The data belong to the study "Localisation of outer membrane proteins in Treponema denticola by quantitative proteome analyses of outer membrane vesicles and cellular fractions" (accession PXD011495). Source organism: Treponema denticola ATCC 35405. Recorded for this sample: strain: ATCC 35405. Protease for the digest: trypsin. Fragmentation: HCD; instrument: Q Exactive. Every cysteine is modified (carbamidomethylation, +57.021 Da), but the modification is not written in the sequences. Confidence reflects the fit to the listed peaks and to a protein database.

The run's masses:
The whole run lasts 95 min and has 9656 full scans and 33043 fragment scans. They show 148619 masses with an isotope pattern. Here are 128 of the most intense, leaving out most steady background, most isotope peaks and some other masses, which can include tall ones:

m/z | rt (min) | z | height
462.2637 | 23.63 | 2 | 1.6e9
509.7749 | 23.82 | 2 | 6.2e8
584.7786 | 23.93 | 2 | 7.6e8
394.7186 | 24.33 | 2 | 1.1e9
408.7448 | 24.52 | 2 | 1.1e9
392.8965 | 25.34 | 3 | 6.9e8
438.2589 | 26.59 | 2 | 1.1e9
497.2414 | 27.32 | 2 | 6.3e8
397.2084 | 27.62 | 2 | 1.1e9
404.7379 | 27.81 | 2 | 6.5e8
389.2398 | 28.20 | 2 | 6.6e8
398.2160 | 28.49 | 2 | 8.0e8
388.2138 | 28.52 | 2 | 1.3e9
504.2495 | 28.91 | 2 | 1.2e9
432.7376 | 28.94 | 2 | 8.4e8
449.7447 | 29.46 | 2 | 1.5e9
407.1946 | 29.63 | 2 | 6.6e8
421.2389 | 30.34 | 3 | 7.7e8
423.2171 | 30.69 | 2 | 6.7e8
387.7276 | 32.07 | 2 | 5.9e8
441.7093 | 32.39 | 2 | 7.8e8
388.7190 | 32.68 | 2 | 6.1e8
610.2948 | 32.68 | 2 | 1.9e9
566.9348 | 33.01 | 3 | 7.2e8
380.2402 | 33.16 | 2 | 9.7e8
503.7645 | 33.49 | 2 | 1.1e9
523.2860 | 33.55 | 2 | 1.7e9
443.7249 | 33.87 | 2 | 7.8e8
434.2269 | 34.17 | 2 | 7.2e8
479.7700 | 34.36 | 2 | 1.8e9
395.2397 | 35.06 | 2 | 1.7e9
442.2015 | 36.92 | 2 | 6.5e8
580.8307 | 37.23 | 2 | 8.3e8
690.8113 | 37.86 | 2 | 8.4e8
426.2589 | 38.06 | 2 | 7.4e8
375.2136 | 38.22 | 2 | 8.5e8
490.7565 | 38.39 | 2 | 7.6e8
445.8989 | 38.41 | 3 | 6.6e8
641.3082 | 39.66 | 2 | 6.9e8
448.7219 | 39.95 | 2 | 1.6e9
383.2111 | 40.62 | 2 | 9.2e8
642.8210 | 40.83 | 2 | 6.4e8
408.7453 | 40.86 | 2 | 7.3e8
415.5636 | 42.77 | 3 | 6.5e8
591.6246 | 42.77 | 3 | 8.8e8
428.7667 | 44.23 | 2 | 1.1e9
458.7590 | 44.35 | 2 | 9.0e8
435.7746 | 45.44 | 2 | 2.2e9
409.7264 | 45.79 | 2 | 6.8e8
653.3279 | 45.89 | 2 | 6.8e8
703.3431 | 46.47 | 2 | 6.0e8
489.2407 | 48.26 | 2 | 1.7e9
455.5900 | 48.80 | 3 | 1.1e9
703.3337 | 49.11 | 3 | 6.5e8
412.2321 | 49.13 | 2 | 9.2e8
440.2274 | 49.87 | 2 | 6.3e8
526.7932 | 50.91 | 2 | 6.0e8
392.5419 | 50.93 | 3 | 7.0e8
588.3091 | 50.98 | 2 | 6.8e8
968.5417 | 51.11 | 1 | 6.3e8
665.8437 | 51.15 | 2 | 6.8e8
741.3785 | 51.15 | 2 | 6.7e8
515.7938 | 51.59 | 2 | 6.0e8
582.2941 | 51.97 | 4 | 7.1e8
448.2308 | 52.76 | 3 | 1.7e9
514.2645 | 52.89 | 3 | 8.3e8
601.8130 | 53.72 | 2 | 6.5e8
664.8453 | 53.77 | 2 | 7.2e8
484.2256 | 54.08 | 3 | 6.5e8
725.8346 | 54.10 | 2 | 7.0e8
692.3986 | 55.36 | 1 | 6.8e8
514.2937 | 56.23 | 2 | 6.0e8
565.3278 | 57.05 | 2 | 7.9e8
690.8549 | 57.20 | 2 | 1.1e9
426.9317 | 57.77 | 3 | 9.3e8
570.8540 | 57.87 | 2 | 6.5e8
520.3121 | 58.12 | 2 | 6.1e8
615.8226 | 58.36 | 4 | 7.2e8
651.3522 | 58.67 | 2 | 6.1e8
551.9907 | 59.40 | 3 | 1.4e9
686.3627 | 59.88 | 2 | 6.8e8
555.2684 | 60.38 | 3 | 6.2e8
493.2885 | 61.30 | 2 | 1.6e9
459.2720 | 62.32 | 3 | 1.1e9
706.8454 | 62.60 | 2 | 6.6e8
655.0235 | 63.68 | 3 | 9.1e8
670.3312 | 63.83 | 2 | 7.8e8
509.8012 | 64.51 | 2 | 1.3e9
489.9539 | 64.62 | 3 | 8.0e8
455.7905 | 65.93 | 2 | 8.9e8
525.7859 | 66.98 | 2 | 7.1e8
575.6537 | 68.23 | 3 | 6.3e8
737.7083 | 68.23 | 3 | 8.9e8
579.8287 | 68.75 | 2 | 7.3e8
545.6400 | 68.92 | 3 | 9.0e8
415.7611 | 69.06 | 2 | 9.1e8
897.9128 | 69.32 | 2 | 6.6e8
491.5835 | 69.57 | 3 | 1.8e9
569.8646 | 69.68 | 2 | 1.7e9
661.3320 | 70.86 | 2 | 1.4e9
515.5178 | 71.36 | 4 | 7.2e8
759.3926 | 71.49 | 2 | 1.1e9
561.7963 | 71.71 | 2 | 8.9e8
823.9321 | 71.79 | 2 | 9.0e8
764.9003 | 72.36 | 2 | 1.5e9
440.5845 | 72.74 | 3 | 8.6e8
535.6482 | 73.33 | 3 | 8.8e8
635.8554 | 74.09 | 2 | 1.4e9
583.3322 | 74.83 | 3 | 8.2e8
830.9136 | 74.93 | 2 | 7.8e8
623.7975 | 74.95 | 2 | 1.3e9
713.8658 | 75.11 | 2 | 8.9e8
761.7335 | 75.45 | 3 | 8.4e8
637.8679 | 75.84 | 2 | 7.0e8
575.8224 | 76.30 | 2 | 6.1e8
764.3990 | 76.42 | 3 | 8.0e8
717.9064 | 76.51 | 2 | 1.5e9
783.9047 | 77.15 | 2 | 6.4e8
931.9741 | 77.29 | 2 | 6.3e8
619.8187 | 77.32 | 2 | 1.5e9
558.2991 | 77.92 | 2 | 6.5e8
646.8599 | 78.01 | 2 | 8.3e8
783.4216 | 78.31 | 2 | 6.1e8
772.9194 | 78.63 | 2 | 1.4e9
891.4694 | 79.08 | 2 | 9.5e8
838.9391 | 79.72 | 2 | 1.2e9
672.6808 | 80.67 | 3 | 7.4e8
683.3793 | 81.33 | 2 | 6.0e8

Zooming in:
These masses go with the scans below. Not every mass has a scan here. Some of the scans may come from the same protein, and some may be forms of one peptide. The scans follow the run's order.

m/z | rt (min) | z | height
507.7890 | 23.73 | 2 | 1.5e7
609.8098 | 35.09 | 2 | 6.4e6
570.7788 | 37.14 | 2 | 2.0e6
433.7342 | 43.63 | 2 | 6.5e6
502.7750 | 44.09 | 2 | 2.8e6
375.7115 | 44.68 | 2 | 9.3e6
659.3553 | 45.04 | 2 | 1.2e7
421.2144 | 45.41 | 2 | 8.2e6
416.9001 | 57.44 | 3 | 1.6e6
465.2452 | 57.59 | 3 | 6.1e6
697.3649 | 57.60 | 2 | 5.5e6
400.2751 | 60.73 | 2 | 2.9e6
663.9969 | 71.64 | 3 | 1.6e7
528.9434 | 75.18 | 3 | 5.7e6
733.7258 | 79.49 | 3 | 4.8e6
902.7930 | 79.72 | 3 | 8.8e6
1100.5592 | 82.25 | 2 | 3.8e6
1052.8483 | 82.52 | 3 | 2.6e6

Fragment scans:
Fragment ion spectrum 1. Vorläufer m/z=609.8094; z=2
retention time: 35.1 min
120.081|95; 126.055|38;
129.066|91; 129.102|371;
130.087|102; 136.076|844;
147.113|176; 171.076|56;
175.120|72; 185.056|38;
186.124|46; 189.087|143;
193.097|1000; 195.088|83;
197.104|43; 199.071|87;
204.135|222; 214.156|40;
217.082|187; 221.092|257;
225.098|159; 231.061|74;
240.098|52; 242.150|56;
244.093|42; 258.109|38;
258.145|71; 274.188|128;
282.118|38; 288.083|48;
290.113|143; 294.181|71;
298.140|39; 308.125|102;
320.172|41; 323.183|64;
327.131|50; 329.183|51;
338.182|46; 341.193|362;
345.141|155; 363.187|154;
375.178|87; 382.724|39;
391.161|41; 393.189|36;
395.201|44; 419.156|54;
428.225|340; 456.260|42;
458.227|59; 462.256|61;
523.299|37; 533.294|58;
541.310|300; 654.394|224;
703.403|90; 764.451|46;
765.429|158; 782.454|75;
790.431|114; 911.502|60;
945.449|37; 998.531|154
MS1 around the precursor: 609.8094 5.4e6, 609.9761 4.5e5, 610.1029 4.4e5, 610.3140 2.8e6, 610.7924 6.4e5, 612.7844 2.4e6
Fragment assignments: 147.113 -> y1 +K; 204.135 -> y2 +G; 341.193 -> y3 +H; 428.225 -> y4 +S; 541.310 -> y5 +L; 654.394 -> y6 +I; 782.454 -> y7 +Q; 911.502 -> y8 +E; 998.531 -> y9 +S; 221.092 -> b2 +GY; 308.125 -> b3 +S; 129.102 -> y1-H2O; 130.087 -> y1-NH3; 186.124 -> y2-H2O; 323.183 -> y3-H2O; 523.299 -> y5-H2O; 765.429 -> y7-NH3; 382.724 -> y7-H2O²⁺; 290.113 -> b3-H2O; 419.156 -> b4-H2O; 193.097 -> a2; 189.087 -> int SE-CO; 195.088 -> int HG; 197.104 -> int SH-CO; 199.071 -> int SE-H2O; 214.156 -> int QI-CO; 217.082 -> int SE; 225.098 -> int SH; 240.098 -> int EQ-H2O; 242.150 -> int QI; 258.109 -> int EQ; 282.118 -> int SHG; 320.172 -> int LSH-H2O; 327.131 -> int SEQ-H2O; 338.182 -> int LSH; 345.141 -> int SEQ; 458.227 -> int SEQI; 136.076 -> immonium Y
Peptide candidates:
  GYSEQILSHGK (0.99)
Source protein: alpha-L-fucosidase (TDE_0480, Q73QG3)
Looks chimeric with: AGDDASGLAVSEK [z=2] - 129.066 -> b2; 244.093 -> b3; 363.187 -> y3; 462.256 -> y4; 533.294 -> y5; 703.403 -> y7; 790.431 -> y8

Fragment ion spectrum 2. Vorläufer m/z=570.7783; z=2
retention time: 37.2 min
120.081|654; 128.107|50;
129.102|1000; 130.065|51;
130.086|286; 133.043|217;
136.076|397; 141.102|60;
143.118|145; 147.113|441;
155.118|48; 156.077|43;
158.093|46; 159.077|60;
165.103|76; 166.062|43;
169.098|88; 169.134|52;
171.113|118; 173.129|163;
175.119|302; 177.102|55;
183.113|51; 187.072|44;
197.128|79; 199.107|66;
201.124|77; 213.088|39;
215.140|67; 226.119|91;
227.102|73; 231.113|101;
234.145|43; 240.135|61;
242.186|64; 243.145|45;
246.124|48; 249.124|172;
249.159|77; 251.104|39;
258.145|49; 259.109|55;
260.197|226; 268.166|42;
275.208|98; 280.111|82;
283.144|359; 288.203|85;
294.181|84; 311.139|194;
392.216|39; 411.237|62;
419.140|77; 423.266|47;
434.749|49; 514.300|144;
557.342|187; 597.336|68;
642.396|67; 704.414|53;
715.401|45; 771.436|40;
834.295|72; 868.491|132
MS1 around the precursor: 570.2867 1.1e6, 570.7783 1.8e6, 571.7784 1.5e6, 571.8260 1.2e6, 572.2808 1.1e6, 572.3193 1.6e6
Fragment assignments: 147.113 -> y1 +K; 275.208 -> y2 +K; 557.342 -> y5 +PAN; 704.414 -> y6 +F; 129.102 -> y1-H2O; 130.086 -> y1-NH3; 259.109 -> b2-H2O; 419.140 -> b3-H2O; 249.124 -> a2; 411.237 -> int PANK; 120.081 -> immonium F; 133.043 -> immonium C(cam)
Peptide candidates:
  EFCFPANKK (0.80)
  anything else (0.20)
Source protein: alpha-L-fucosidase (TDE_0480, Q73QG3), if the peptide is right
Looks chimeric with: GLTPEKPELR [z=2] - 171.113 -> b2; 175.119 -> y1; 288.203 -> y2; 514.300 -> y4; 642.396 -> y5; 771.436 -> y6; 868.491 -> y7

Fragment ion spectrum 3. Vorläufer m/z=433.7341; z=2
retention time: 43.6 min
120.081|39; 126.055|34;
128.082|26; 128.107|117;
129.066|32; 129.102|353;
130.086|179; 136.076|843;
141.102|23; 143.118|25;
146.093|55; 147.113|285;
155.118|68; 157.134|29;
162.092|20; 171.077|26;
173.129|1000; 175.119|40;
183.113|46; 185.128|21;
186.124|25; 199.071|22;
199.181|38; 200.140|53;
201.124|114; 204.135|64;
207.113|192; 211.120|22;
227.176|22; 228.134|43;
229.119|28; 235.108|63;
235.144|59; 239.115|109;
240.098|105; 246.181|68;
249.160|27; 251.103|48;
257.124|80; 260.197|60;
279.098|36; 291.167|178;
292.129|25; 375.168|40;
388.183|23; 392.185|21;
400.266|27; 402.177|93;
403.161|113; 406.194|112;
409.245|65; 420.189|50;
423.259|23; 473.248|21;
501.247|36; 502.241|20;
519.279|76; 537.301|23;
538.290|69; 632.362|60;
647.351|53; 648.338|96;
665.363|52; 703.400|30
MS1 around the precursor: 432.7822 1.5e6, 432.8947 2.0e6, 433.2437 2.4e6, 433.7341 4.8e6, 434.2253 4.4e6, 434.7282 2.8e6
Fragment assignments: 147.113 -> y1 +K; 204.135 -> y2 +G; 291.167 -> y3 +S; 406.194 -> y4 +D; 519.279 -> y5 +L; 632.362 -> y6 +L; 703.400 -> y7 +A; 235.108 -> b2 +YA; 129.102 -> y1-H2O; 130.086 -> y1-NH3; 186.124 -> y2-H2O; 388.183 -> y4-H2O; 207.113 -> a2; 136.076 -> immonium Y
Peptide candidates:
  YALLDSGK (0.99)
Source protein: Flagellar assembly factor FliW (fliW, Q73K68)

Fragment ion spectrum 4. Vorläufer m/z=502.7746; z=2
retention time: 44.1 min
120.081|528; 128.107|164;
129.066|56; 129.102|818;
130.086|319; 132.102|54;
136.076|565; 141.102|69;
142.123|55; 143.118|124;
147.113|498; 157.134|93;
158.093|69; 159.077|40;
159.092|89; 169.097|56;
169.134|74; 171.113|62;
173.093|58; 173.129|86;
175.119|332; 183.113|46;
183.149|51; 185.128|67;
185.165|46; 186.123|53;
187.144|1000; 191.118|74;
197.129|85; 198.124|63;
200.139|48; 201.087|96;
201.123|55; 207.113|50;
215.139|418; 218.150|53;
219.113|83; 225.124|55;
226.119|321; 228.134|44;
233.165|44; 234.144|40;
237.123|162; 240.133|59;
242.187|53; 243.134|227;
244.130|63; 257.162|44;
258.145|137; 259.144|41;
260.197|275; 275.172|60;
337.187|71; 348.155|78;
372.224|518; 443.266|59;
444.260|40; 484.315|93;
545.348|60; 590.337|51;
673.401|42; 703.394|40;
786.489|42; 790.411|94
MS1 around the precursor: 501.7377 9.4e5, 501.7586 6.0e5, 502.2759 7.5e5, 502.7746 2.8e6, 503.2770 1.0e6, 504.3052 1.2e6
Fragment assignments: 147.113 -> y1 +K; 275.172 -> y2 +Q; 372.224 -> y3 +P; 443.266 -> y4 +A; 790.411 -> y7 +AEF; 215.139 -> b2 +TL; 129.102 -> y1-H2O; 130.086 -> y1-NH3; 257.162 -> y2-H2O; 258.145 -> y2-NH3; 197.129 -> b2-H2O; 187.144 -> a2; 141.102 -> int AP-CO; 157.134 -> int LA-CO; 169.097 -> int AP; 173.093 -> int AE-CO; 185.128 -> int LA; 191.118 -> int FA-CO; 198.124 -> int PQ-CO; 201.087 -> int AE; 219.113 -> int FA; 226.119 -> int PQ; 348.155 -> int AEF; 120.081 -> immonium F
Peptide candidates:
  TLAEFAPQK (0.99)
Source protein: Zinc ABC transporter, periplasmic zinc-binding protein (troA, Q73NC9)

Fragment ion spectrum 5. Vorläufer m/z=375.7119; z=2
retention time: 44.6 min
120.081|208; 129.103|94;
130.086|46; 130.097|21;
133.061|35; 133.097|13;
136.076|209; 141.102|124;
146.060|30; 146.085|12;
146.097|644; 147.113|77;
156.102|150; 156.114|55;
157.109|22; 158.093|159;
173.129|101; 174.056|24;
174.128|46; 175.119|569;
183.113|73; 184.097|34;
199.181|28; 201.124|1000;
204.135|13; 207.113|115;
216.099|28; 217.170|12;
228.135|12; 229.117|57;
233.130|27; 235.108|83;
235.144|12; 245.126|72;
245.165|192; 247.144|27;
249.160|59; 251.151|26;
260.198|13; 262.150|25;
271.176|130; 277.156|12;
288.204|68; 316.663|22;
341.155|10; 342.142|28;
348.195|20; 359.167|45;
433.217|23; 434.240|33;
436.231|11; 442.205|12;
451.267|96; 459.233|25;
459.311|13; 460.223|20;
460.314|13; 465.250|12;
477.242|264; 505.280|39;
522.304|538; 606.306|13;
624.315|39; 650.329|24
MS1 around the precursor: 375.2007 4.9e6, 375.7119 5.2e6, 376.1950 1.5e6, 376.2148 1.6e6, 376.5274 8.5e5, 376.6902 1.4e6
Fragment assignments: no ion series assigned
Peptide candidates: unidentified

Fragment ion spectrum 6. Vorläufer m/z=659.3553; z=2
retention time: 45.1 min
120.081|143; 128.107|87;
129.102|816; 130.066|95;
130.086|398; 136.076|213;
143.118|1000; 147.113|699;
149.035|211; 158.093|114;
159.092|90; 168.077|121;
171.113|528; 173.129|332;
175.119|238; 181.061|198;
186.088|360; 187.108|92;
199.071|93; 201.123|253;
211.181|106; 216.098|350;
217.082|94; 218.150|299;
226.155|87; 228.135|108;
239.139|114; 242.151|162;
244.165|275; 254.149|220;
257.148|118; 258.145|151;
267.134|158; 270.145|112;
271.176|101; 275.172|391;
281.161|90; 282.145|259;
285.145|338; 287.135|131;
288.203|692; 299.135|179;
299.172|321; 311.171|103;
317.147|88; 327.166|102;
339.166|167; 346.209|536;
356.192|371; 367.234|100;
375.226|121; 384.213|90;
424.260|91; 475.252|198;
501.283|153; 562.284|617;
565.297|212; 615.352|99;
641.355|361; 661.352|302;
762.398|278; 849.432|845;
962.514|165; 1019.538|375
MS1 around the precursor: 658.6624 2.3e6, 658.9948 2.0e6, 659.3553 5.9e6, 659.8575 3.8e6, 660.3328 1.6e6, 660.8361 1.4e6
Fragment assignments: 147.113 -> y1 +K; 218.150 -> y2 +A; 275.172 -> y3 +G; 346.209 -> y4 +A; 475.252 -> y5 +E; 562.284 -> y6 +S; 661.352 -> y7 +V; 762.398 -> y8 +T; 849.432 -> y9 +S; 962.514 -> y10 +I; 1019.538 -> y11 +G; 171.113 -> b2 +GL; 299.172 -> b3 +Q; 356.192 -> b4 +G; 129.102 -> y1-H2O; 130.086 -> y1-NH3; 201.123 -> y2-NH3; 258.145 -> y3-NH3; 565.297 -> y12-H2O²⁺; 281.161 -> b3-H2O; 282.145 -> b3-NH3; 339.166 -> b4-NH3; 143.118 -> a2; 271.176 -> a3; 158.093 -> int QG-CO; 186.088 -> int QG; 187.108 -> int VS; 199.071 -> int SE-H2O; 217.082 -> int SE; 242.151 -> int LQ
Peptide candidates:
  GLQGISTVSEAGAK (0.99)
Source protein: Zinc ABC transporter, periplasmic zinc-binding protein (troA, Q73NC9)

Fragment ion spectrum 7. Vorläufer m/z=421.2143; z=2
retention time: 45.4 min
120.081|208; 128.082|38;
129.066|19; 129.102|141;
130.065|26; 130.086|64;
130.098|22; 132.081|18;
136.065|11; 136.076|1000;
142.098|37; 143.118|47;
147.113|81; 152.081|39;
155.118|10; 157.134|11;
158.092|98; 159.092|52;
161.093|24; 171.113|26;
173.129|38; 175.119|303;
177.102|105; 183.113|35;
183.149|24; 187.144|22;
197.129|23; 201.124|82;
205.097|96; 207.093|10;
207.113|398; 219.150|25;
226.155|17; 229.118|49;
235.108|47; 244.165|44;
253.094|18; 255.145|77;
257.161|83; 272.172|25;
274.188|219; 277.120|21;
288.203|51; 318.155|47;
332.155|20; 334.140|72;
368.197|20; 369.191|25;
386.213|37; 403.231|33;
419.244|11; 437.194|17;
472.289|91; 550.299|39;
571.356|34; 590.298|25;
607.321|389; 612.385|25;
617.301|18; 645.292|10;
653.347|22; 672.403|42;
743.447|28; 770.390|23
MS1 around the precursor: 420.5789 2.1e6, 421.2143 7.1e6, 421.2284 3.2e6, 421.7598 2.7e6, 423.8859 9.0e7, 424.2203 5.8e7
Fragment assignments: 175.119 -> y1 +R; 274.188 -> y2 +V; 403.231 -> y3 +E; 550.299 -> y4 +F; 607.321 -> y5 +G; 770.390 -> y6 +Y; 235.108 -> b2 +AY; 158.092 -> y1-NH3; 257.161 -> y2-NH3; 590.298 -> y5-NH3; 207.113 -> a2; 177.102 -> int GF-CO; 201.124 -> int EV-CO; 205.097 -> int GF; 229.118 -> int EV; 277.120 -> int FE; 334.140 -> int GFE; 120.081 -> immonium F; 136.076 -> immonium Y
Peptide candidates:
  AYGFEVR (0.99)
Source protein: Zinc ABC transporter, periplasmic zinc-binding protein (troA, Q73NC9)
Looks chimeric with: VATVSLPR [z=2] - 171.113 -> b2; 272.172 -> y2; 472.289 -> y4; 571.356 -> y5; 672.403 -> y6; 743.447 -> y7

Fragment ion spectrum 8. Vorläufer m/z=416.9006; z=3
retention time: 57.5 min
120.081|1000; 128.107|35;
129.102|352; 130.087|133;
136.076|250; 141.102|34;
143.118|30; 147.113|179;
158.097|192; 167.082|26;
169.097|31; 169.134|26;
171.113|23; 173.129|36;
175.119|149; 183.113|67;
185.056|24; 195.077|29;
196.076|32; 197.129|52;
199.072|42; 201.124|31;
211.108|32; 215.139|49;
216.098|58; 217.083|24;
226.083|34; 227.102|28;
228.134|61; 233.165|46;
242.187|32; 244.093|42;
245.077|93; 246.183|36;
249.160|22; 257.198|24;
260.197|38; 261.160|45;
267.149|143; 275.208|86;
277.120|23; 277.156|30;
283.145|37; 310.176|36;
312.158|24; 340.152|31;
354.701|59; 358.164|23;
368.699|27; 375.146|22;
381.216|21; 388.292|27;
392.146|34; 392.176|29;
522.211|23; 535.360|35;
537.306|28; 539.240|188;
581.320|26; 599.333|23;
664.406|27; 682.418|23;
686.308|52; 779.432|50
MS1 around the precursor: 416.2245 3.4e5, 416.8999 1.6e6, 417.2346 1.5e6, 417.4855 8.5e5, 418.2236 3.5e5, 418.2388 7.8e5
Fragment assignments: 147.113 -> y1 +K; 275.208 -> y2 +K; 388.292 -> y3 +I; 535.360 -> y4 +F; 664.406 -> y5 +E; 779.432 -> y6 +D; 228.134 -> b2 +LN; 129.102 -> y1-H2O; 130.087 -> y1-NH3; 257.198 -> y2-H2O; 381.216 -> y6-H2O²⁺; 211.108 -> b2-NH3; 340.152 -> b3-NH3; 358.164 -> int ELD; 392.146 -> int DEF; 120.081 -> immonium F
Peptide candidates:
  LNELDEFIKK (0.99)
Source protein: Zinc ABC transporter, periplasmic zinc-binding protein (troA, Q73NC9)

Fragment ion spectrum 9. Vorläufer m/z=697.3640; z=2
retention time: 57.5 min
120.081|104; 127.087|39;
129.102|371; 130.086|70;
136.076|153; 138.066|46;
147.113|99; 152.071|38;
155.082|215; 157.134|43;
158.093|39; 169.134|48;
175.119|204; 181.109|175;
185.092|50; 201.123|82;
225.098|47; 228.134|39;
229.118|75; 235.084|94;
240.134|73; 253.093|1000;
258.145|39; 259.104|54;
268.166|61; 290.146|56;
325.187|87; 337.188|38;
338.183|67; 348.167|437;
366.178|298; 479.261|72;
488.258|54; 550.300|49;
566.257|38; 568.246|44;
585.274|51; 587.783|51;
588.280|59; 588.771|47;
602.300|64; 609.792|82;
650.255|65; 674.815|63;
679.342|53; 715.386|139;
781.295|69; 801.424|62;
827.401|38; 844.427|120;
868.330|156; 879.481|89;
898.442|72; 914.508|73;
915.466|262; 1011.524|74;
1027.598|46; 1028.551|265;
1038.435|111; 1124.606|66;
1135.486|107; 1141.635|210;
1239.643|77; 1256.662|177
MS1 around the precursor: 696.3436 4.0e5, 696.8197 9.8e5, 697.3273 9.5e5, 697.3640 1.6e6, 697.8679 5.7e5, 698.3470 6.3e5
Fragment assignments: 488.258 -> y5; 602.300 -> y6 +N; 715.386 -> y7 +L; 844.427 -> y8 +E; 915.466 -> y9 +A; 1028.551 -> y10 +L; 1141.635 -> y11 +I; 1256.662 -> y12 +D; 253.093 -> b2 +HD; 366.178 -> b3 +I; 479.261 -> b4 +L; 550.300 -> b5 +A; 679.342 -> b6 +E; 585.274 -> y6-NH3; 827.401 -> y8-NH3; 898.442 -> y9-NH3; 1011.524 -> y10-NH3; 1124.606 -> y11-NH3; 1239.643 -> y12-NH3; 235.084 -> b2-H2O; 348.167 -> b3-H2O; 225.098 -> a2; 338.183 -> a3; 201.123 -> int DI-CO; 228.134 -> int LN; 229.118 -> int DI
Peptide candidates:
  HDILAELNAAGRN (0.99)
Source protein: Flagellar assembly factor FliW (fliW, Q73K68)

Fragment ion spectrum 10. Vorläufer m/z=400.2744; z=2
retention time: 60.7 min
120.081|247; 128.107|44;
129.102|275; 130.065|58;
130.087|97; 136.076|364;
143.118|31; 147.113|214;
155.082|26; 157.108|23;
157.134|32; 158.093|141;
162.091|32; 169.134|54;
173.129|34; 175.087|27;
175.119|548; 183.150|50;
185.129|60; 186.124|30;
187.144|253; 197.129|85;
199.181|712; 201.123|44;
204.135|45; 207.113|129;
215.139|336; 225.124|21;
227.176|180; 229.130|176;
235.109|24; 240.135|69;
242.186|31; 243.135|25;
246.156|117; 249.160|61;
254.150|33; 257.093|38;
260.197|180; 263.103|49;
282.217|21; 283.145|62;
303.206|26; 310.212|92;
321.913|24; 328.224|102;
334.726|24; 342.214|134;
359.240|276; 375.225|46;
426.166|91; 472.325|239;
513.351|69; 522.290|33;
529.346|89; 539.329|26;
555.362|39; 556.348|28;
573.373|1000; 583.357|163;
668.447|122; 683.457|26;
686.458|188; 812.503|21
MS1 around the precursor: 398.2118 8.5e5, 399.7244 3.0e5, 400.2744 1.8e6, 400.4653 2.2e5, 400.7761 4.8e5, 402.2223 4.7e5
Fragment assignments: 175.119 -> y1 +R; 246.156 -> y2 +A; 359.240 -> y3 +I; 472.325 -> y4 +L; 573.373 -> y5 +T; 686.458 -> y6 +L; 227.176 -> b2 +LL; 328.224 -> b3 +T; 157.108 -> y1-H2O; 158.093 -> y1-NH3; 229.130 -> y2-NH3; 342.214 -> y3-NH3; 555.362 -> y5-H2O; 556.348 -> y5-NH3; 668.447 -> y6-H2O; 334.726 -> y6-H2O²⁺; 310.212 -> b3-H2O; 199.181 -> a2; 157.134 -> int IA-CO; 185.129 -> int IA; 187.144 -> int LT-CO; 197.129 -> int LT-H2O; 215.139 -> int LT
Peptide candidates:
  LLTLIAR (0.98)
Source protein: tRNA-2-methylthio-N(6)-dimethylallyladenosine synthase (miaB, Q73MD3)

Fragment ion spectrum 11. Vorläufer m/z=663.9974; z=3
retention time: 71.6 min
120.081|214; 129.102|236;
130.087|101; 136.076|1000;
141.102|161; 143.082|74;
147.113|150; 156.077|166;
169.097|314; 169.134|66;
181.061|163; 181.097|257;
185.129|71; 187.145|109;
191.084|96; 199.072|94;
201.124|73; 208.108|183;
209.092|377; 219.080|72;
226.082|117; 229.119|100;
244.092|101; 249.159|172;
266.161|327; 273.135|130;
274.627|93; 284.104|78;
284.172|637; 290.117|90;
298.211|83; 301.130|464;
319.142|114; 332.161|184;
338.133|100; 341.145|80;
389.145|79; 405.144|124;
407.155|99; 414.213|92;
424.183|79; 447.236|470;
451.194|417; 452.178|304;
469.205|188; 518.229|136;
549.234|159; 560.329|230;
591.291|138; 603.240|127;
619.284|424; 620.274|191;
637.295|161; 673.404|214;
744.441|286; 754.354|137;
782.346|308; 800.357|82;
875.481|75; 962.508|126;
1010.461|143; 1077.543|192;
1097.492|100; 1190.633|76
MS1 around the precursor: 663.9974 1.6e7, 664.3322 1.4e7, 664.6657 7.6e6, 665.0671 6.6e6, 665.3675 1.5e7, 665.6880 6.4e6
Fragment assignments: 147.113 -> y1 +K; 284.172 -> y2 +H; 447.236 -> y3 +Y; 673.404 -> y5 +LI; 744.441 -> y6 +A; 875.481 -> y7 +M; 962.508 -> y8 +S; 1077.543 -> y9 +D; 1190.633 -> y10 +L; 469.205 -> b4; 637.295 -> b6 +PA; 800.357 -> b7 +Y; 129.102 -> y1-H2O; 130.087 -> y1-NH3; 266.161 -> y2-H2O; 208.108 -> b2-H2O; 209.092 -> b2-NH3; 338.133 -> b3-NH3; 451.194 -> b4-H2O; 452.178 -> b4-NH3; 549.234 -> b5-NH3; 619.284 -> b6-H2O; 620.274 -> b6-NH3; 782.346 -> b7-H2O; 1010.461 -> b9-H2O; 1097.492 -> b10-H2O; 141.102 -> int PA-CO; 169.097 -> int PA; 185.129 -> int AL; 191.084 -> int SM-CO; 201.124 -> int LD-CO; 219.080 -> int SM; 226.082 -> int EN-H2O; 229.119 -> int LD; 244.092 -> int EN; 273.135 -> int YH-CO; 290.117 -> int SMA; 298.211 -> int ALI; 301.130 -> int YH; 332.161 -> int PAY; 341.145 -> int PEN; 405.144 -> int DSMA; 414.213 -> int IYH; 136.076 -> immonium Y
Peptide candidates:
  QPENPAYLDSMALIYHK (0.99)
Source protein: TPR domain protein (TDE_2297, Q73KC1)

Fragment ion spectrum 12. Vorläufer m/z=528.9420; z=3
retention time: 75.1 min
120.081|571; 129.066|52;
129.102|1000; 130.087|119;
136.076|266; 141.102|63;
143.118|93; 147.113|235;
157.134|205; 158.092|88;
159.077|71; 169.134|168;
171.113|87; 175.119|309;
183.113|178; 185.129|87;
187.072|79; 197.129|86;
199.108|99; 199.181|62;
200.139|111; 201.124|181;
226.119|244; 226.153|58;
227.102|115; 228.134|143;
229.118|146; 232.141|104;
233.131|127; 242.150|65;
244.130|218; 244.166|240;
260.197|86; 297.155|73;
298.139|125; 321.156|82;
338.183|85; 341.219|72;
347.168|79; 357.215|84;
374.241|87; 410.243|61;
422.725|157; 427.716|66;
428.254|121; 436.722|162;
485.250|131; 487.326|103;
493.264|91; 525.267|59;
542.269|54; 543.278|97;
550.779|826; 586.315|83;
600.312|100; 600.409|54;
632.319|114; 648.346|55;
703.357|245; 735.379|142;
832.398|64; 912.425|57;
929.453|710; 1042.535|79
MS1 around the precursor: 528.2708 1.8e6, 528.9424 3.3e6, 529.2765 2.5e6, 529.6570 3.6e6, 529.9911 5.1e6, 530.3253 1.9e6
Fragment assignments: 175.119 -> y1 +R; 338.183 -> y2 +Y; 485.250 -> y3 +F; 632.319 -> y4 +F; 703.357 -> y5 +A; 832.398 -> y6 +E; 929.453 -> y7 +P; 1042.535 -> y8 +I; 229.118 -> b2 +LD; 543.278 -> b5 +ADK; 158.092 -> y1-NH3; 321.156 -> y2-NH3; 912.425 -> y7-NH3; 525.267 -> b5-H2O; 542.269 -> b10-NH3²⁺; 201.124 -> a2; 159.077 -> int DA-CO; 187.072 -> int DA; 199.108 -> int PE-CO; 227.102 -> int PE; 244.130 -> int DK; 298.139 -> int PEA; 357.215 -> int DKI; 120.081 -> immonium F; 136.076 -> immonium Y
Peptide candidates:
  LDADKIPEAFFYR (0.99)
Source protein: Uncharacterized protein (TDE_1120, Q73NN2)

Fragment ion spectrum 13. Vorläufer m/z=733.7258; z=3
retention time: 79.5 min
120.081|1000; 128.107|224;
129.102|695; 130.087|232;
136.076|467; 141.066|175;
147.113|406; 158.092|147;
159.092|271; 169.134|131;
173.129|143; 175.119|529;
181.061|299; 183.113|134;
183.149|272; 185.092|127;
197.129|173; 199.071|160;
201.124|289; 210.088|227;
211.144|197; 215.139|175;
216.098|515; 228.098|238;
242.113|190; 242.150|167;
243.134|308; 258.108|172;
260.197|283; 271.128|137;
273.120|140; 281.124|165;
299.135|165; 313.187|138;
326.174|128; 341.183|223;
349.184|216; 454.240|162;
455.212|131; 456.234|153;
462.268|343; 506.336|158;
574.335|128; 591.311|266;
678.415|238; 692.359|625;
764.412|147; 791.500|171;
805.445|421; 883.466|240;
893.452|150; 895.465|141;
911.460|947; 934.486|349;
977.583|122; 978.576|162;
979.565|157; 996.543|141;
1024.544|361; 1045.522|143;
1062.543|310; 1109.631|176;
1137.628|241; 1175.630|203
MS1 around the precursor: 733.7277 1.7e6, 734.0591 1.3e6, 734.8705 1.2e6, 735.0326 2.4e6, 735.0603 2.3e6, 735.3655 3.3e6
Fragment assignments: 175.119 -> y1 +R; 349.184 -> y3 +SS; 462.268 -> y4 +L; 591.311 -> y5 +E; 692.359 -> y6 +T; 805.445 -> y7 +I; 934.486 -> y8 +E; 1062.543 -> y9 +Q; 1175.630 -> y10 +L; 911.460 -> b8; 456.234 -> b8²⁺; 1024.544 -> b9 +I; 1137.628 -> b10 +L; 158.092 -> y1-NH3; 1045.522 -> y9-NH3; 454.240 -> b4-H2O; 326.174 -> b6-NH3²⁺; 764.412 -> b7-H2O; 893.452 -> b8-H2O; 201.124 -> a2; 883.466 -> a8; 996.543 -> a9; 1109.631 -> a10
Peptide candidates:
  EVSRPVNEILQEITELSSR (0.99)
Source protein: tRNA-2-methylthio-N(6)-dimethylallyladenosine synthase (miaB, Q73MD3)

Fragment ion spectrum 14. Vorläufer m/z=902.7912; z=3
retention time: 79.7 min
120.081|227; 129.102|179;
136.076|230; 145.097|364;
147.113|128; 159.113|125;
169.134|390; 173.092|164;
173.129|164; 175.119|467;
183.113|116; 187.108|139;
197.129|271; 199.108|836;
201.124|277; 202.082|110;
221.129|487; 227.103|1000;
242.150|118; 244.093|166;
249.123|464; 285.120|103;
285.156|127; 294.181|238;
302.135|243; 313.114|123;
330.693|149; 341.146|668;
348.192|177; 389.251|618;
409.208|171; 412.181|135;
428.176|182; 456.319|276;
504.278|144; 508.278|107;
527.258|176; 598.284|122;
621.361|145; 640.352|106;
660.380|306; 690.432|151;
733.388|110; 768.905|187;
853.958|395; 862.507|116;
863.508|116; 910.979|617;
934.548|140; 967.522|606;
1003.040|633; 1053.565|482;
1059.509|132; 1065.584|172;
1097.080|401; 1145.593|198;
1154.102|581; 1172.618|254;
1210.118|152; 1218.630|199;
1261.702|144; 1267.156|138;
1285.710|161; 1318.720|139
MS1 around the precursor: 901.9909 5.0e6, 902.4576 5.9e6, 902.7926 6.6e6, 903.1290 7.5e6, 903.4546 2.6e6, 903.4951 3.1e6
Fragment assignments: 175.119 -> y1 +R; 389.251 -> y3 +LT; 504.278 -> y4 +D; 660.380 -> y5 +R; 330.693 -> y5²⁺; 733.388 -> y12²⁺; 768.905 -> y13²⁺ +A; 853.958 -> y15²⁺ +GL; 910.979 -> y16²⁺ +N; 967.522 -> y17²⁺ +L; 1003.040 -> y18²⁺ +A; 1053.565 -> y19²⁺ +T; 1097.080 -> y20²⁺ +S; 1154.102 -> y21²⁺ +N; 1218.630 -> y22²⁺ +E; 1267.156 -> y23²⁺ +P; 173.092 -> b2 +TA; 1059.509 -> y9-NH3; 1145.593 -> y21-NH3²⁺; 1210.118 -> y22-NH3²⁺; 145.097 -> a2; 242.150 -> a3; 199.108 -> int PE-CO; 202.082 -> int NS; 227.103 -> int PE; 244.093 -> int EN; 285.156 -> int LNG; 302.135 -> int AET; 341.146 -> int PEN; 348.192 -> int LAY; 412.181 -> int APEN; 428.176 -> int PENS; 136.076 -> immonium Y
Peptide candidates:
  TAPENSTALNGLAYILAETDRDLTR at M+1 (0.85)
  anything else (0.15)
Source protein: TPR domain protein (TDE_2297, Q73KC1)

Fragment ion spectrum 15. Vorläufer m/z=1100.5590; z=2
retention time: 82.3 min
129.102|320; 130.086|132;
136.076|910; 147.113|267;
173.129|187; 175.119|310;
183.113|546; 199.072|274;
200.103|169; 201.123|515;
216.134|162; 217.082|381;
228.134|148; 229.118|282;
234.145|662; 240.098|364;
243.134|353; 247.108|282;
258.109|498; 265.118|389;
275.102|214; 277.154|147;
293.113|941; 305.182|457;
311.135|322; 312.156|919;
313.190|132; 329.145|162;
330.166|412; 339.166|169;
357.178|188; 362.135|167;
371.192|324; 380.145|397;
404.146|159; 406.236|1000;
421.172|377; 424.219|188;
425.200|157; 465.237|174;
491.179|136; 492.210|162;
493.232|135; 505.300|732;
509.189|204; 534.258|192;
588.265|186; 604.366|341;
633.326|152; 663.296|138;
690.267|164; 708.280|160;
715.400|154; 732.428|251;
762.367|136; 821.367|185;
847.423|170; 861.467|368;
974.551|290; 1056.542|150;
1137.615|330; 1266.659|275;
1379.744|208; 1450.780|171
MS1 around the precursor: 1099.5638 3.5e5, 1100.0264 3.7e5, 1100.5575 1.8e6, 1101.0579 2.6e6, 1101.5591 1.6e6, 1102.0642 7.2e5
Fragment assignments: 147.113 -> y1 +K; 234.145 -> y2 +S; 305.182 -> y3 +A; 505.300 -> y5 +VT; 604.366 -> y6 +V; 732.428 -> y7 +Q; 861.467 -> y8 +E; 974.551 -> y9 +L; 1137.615 -> y10 +Y; 1266.659 -> y11 +E; 1379.744 -> y12 +L; 1450.780 -> y13 +A; 201.123 -> b2 +LS; 330.166 -> b3 +E; 493.232 -> b4 +Y; 821.367 -> b7 +EQA; 129.102 -> y1-H2O; 130.086 -> y1-NH3; 216.134 -> y2-H2O; 715.400 -> y7-NH3; 183.113 -> b2-H2O; 312.156 -> b3-H2O; 173.129 -> a2; 465.237 -> a4; 199.072 -> int SE-H2O; 200.103 -> int QA; 217.082 -> int SE; 228.134 -> int QV; 240.098 -> int EQ-H2O; 243.134 -> int LE; 258.109 -> int EQ; 265.118 -> int EY-CO; 275.102 -> int EY-H2O; 277.154 -> int YL; 293.113 -> int EY; 311.135 -> int EQA-H2O; 313.190 -> int QAL; 329.145 -> int EQA; 339.166 -> int EQV-H2O; 357.178 -> int EQV; 362.135 -> int SEY-H2O; 371.192 -> int LEQ; 380.145 -> int SEY; 421.172 -> int YEQ; 492.210 -> int YEQA; 509.189 -> int SEYE; 534.258 -> int YLEQ; 136.076 -> immonium Y
Peptide candidates:
  LSEYEQALEYLEQVVTASK (0.99)
Source protein: TPR domain protein (TDE_2297, Q73KC1)

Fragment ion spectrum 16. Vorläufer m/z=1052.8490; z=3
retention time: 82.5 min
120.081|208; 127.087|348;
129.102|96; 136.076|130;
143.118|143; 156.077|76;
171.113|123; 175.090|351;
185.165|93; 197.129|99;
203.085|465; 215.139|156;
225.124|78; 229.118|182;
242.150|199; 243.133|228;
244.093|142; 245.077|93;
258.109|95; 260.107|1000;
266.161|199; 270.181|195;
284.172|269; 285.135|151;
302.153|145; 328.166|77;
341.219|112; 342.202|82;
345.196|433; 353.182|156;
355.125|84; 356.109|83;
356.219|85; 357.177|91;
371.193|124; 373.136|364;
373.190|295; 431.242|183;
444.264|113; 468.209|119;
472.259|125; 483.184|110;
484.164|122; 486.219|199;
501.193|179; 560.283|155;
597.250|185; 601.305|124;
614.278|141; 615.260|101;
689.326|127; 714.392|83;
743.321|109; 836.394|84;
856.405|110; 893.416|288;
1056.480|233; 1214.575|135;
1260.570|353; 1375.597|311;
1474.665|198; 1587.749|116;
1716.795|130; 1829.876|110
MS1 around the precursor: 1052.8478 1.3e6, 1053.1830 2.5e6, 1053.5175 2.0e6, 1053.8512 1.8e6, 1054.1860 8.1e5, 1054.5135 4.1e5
Fragment assignments: 284.172 -> y2 +HK; 431.242 -> y3 +F; 560.283 -> y4 +E; 689.326 -> y5 +E; 836.394 -> y6 +F; 893.416 -> y7 +G; 1056.480 -> y8 +Y; 1260.570 -> y10 +GF; 1375.597 -> y11 +D; 1474.665 -> y12 +V; 1587.749 -> y13 +L; 1716.795 -> y14 +E; 1829.876 -> y15 +I; 203.085 -> b2 +AM; 260.107 -> b3 +G; 373.190 -> b4 +L; 472.259 -> b5 +V; 601.305 -> b6 +E; 714.392 -> b7 +I; 1214.575 -> b11; 129.102 -> y1-H2O; 266.161 -> y2-H2O; 175.090 -> a2; 345.196 -> a4; 444.264 -> a5; 143.118 -> int GL-CO; 171.113 -> int GL; 215.139 -> int EI-CO; 225.124 -> int EI-H2O; 229.118 -> int VE; 242.150 -> int IQ; 243.133 -> int EI; 244.093 -> int QD; 245.077 -> int DE; 258.109 -> int EQ; 270.181 -> int GLV; 285.135 -> int FH; 302.153 -> int MGL; 342.202 -> int LVE; 353.182 -> int EIQ-H2O; 355.125 -> int QDE-H2O; 356.219 -> int IIE; 357.177 -> int IQD; 371.193 -> int EIQ; 373.136 -> int QDE; 486.219 -> int EIQD; 501.193 -> int QDEQ; 120.081 -> immonium F; 136.076 -> immonium Y
Peptide candidates:
  AMGLVEIQDEQIIELVDGFYGFEEFHK (0.99)
Source protein: Flagellar assembly factor FliW (fliW, Q73K68)

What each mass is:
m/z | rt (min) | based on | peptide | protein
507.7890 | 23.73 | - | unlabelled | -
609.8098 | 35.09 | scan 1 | GYSEQILSHGK | alpha-L-fucosidase (Q73QG3)
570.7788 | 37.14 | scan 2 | EFCFPANKK (uncertain) | alpha-L-fucosidase (Q73QG3), if the peptide is right
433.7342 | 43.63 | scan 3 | YALLDSGK | fliW
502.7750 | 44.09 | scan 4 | TLAEFAPQK | troA
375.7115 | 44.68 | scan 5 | unlabelled | -
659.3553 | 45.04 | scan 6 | GLQGISTVSEAGAK | troA
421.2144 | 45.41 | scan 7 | AYGFEVR | troA
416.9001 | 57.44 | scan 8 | LNELDEFIKK | troA
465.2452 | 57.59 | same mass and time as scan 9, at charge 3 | HDILAELNAAGRN | fliW
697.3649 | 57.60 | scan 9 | HDILAELNAAGRN | fliW
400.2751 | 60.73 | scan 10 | LLTLIAR | miaB
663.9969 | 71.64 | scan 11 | QPENPAYLDSMALIYHK | TPR domain protein (Q73KC1)
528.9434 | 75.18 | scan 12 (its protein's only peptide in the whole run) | LDADKIPEAFFYR | Uncharacterized protein (Q73NN2) (rests on one peptide)
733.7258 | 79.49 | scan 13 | EVSRPVNEILQEITELSSR | miaB
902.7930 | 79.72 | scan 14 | TAPENSTALNGLAYILAETDRDLTR at M+1 | TPR domain protein (Q73KC1)
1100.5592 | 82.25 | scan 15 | LSEYEQALEYLEQVVTASK | TPR domain protein (Q73KC1)
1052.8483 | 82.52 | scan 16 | AMGLVEIQDEQIIELVDGFYGFEEFHK | fliW

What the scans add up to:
- Scans 3, 9 and 16: 3 peptides of Flagellar assembly factor FliW (fliW, Q73K68). These scans cover residues 7-41 and 135-147 of its 147 residues.
- Scans 4, 6, 7 and 8: 4 peptides of Zinc ABC transporter, periplasmic zinc-binding protein (troA, Q73NC9). These scans cover residues 155-163, 178-187 and 212-232 of its 312 residues.
- Scans 10 and 13: 2 peptides of tRNA-2-methylthio-N(6)-dimethylallyladenosine synthase (miaB, Q73MD3). These scans cover residues 178-196 and 226-232 of its 451 residues.
- Scans 11, 14 and 15: 3 peptides of TPR domain protein (TDE_2297, Q73KC1). These scans cover residues 49-67, 136-160 and 172-188 of its 226 residues.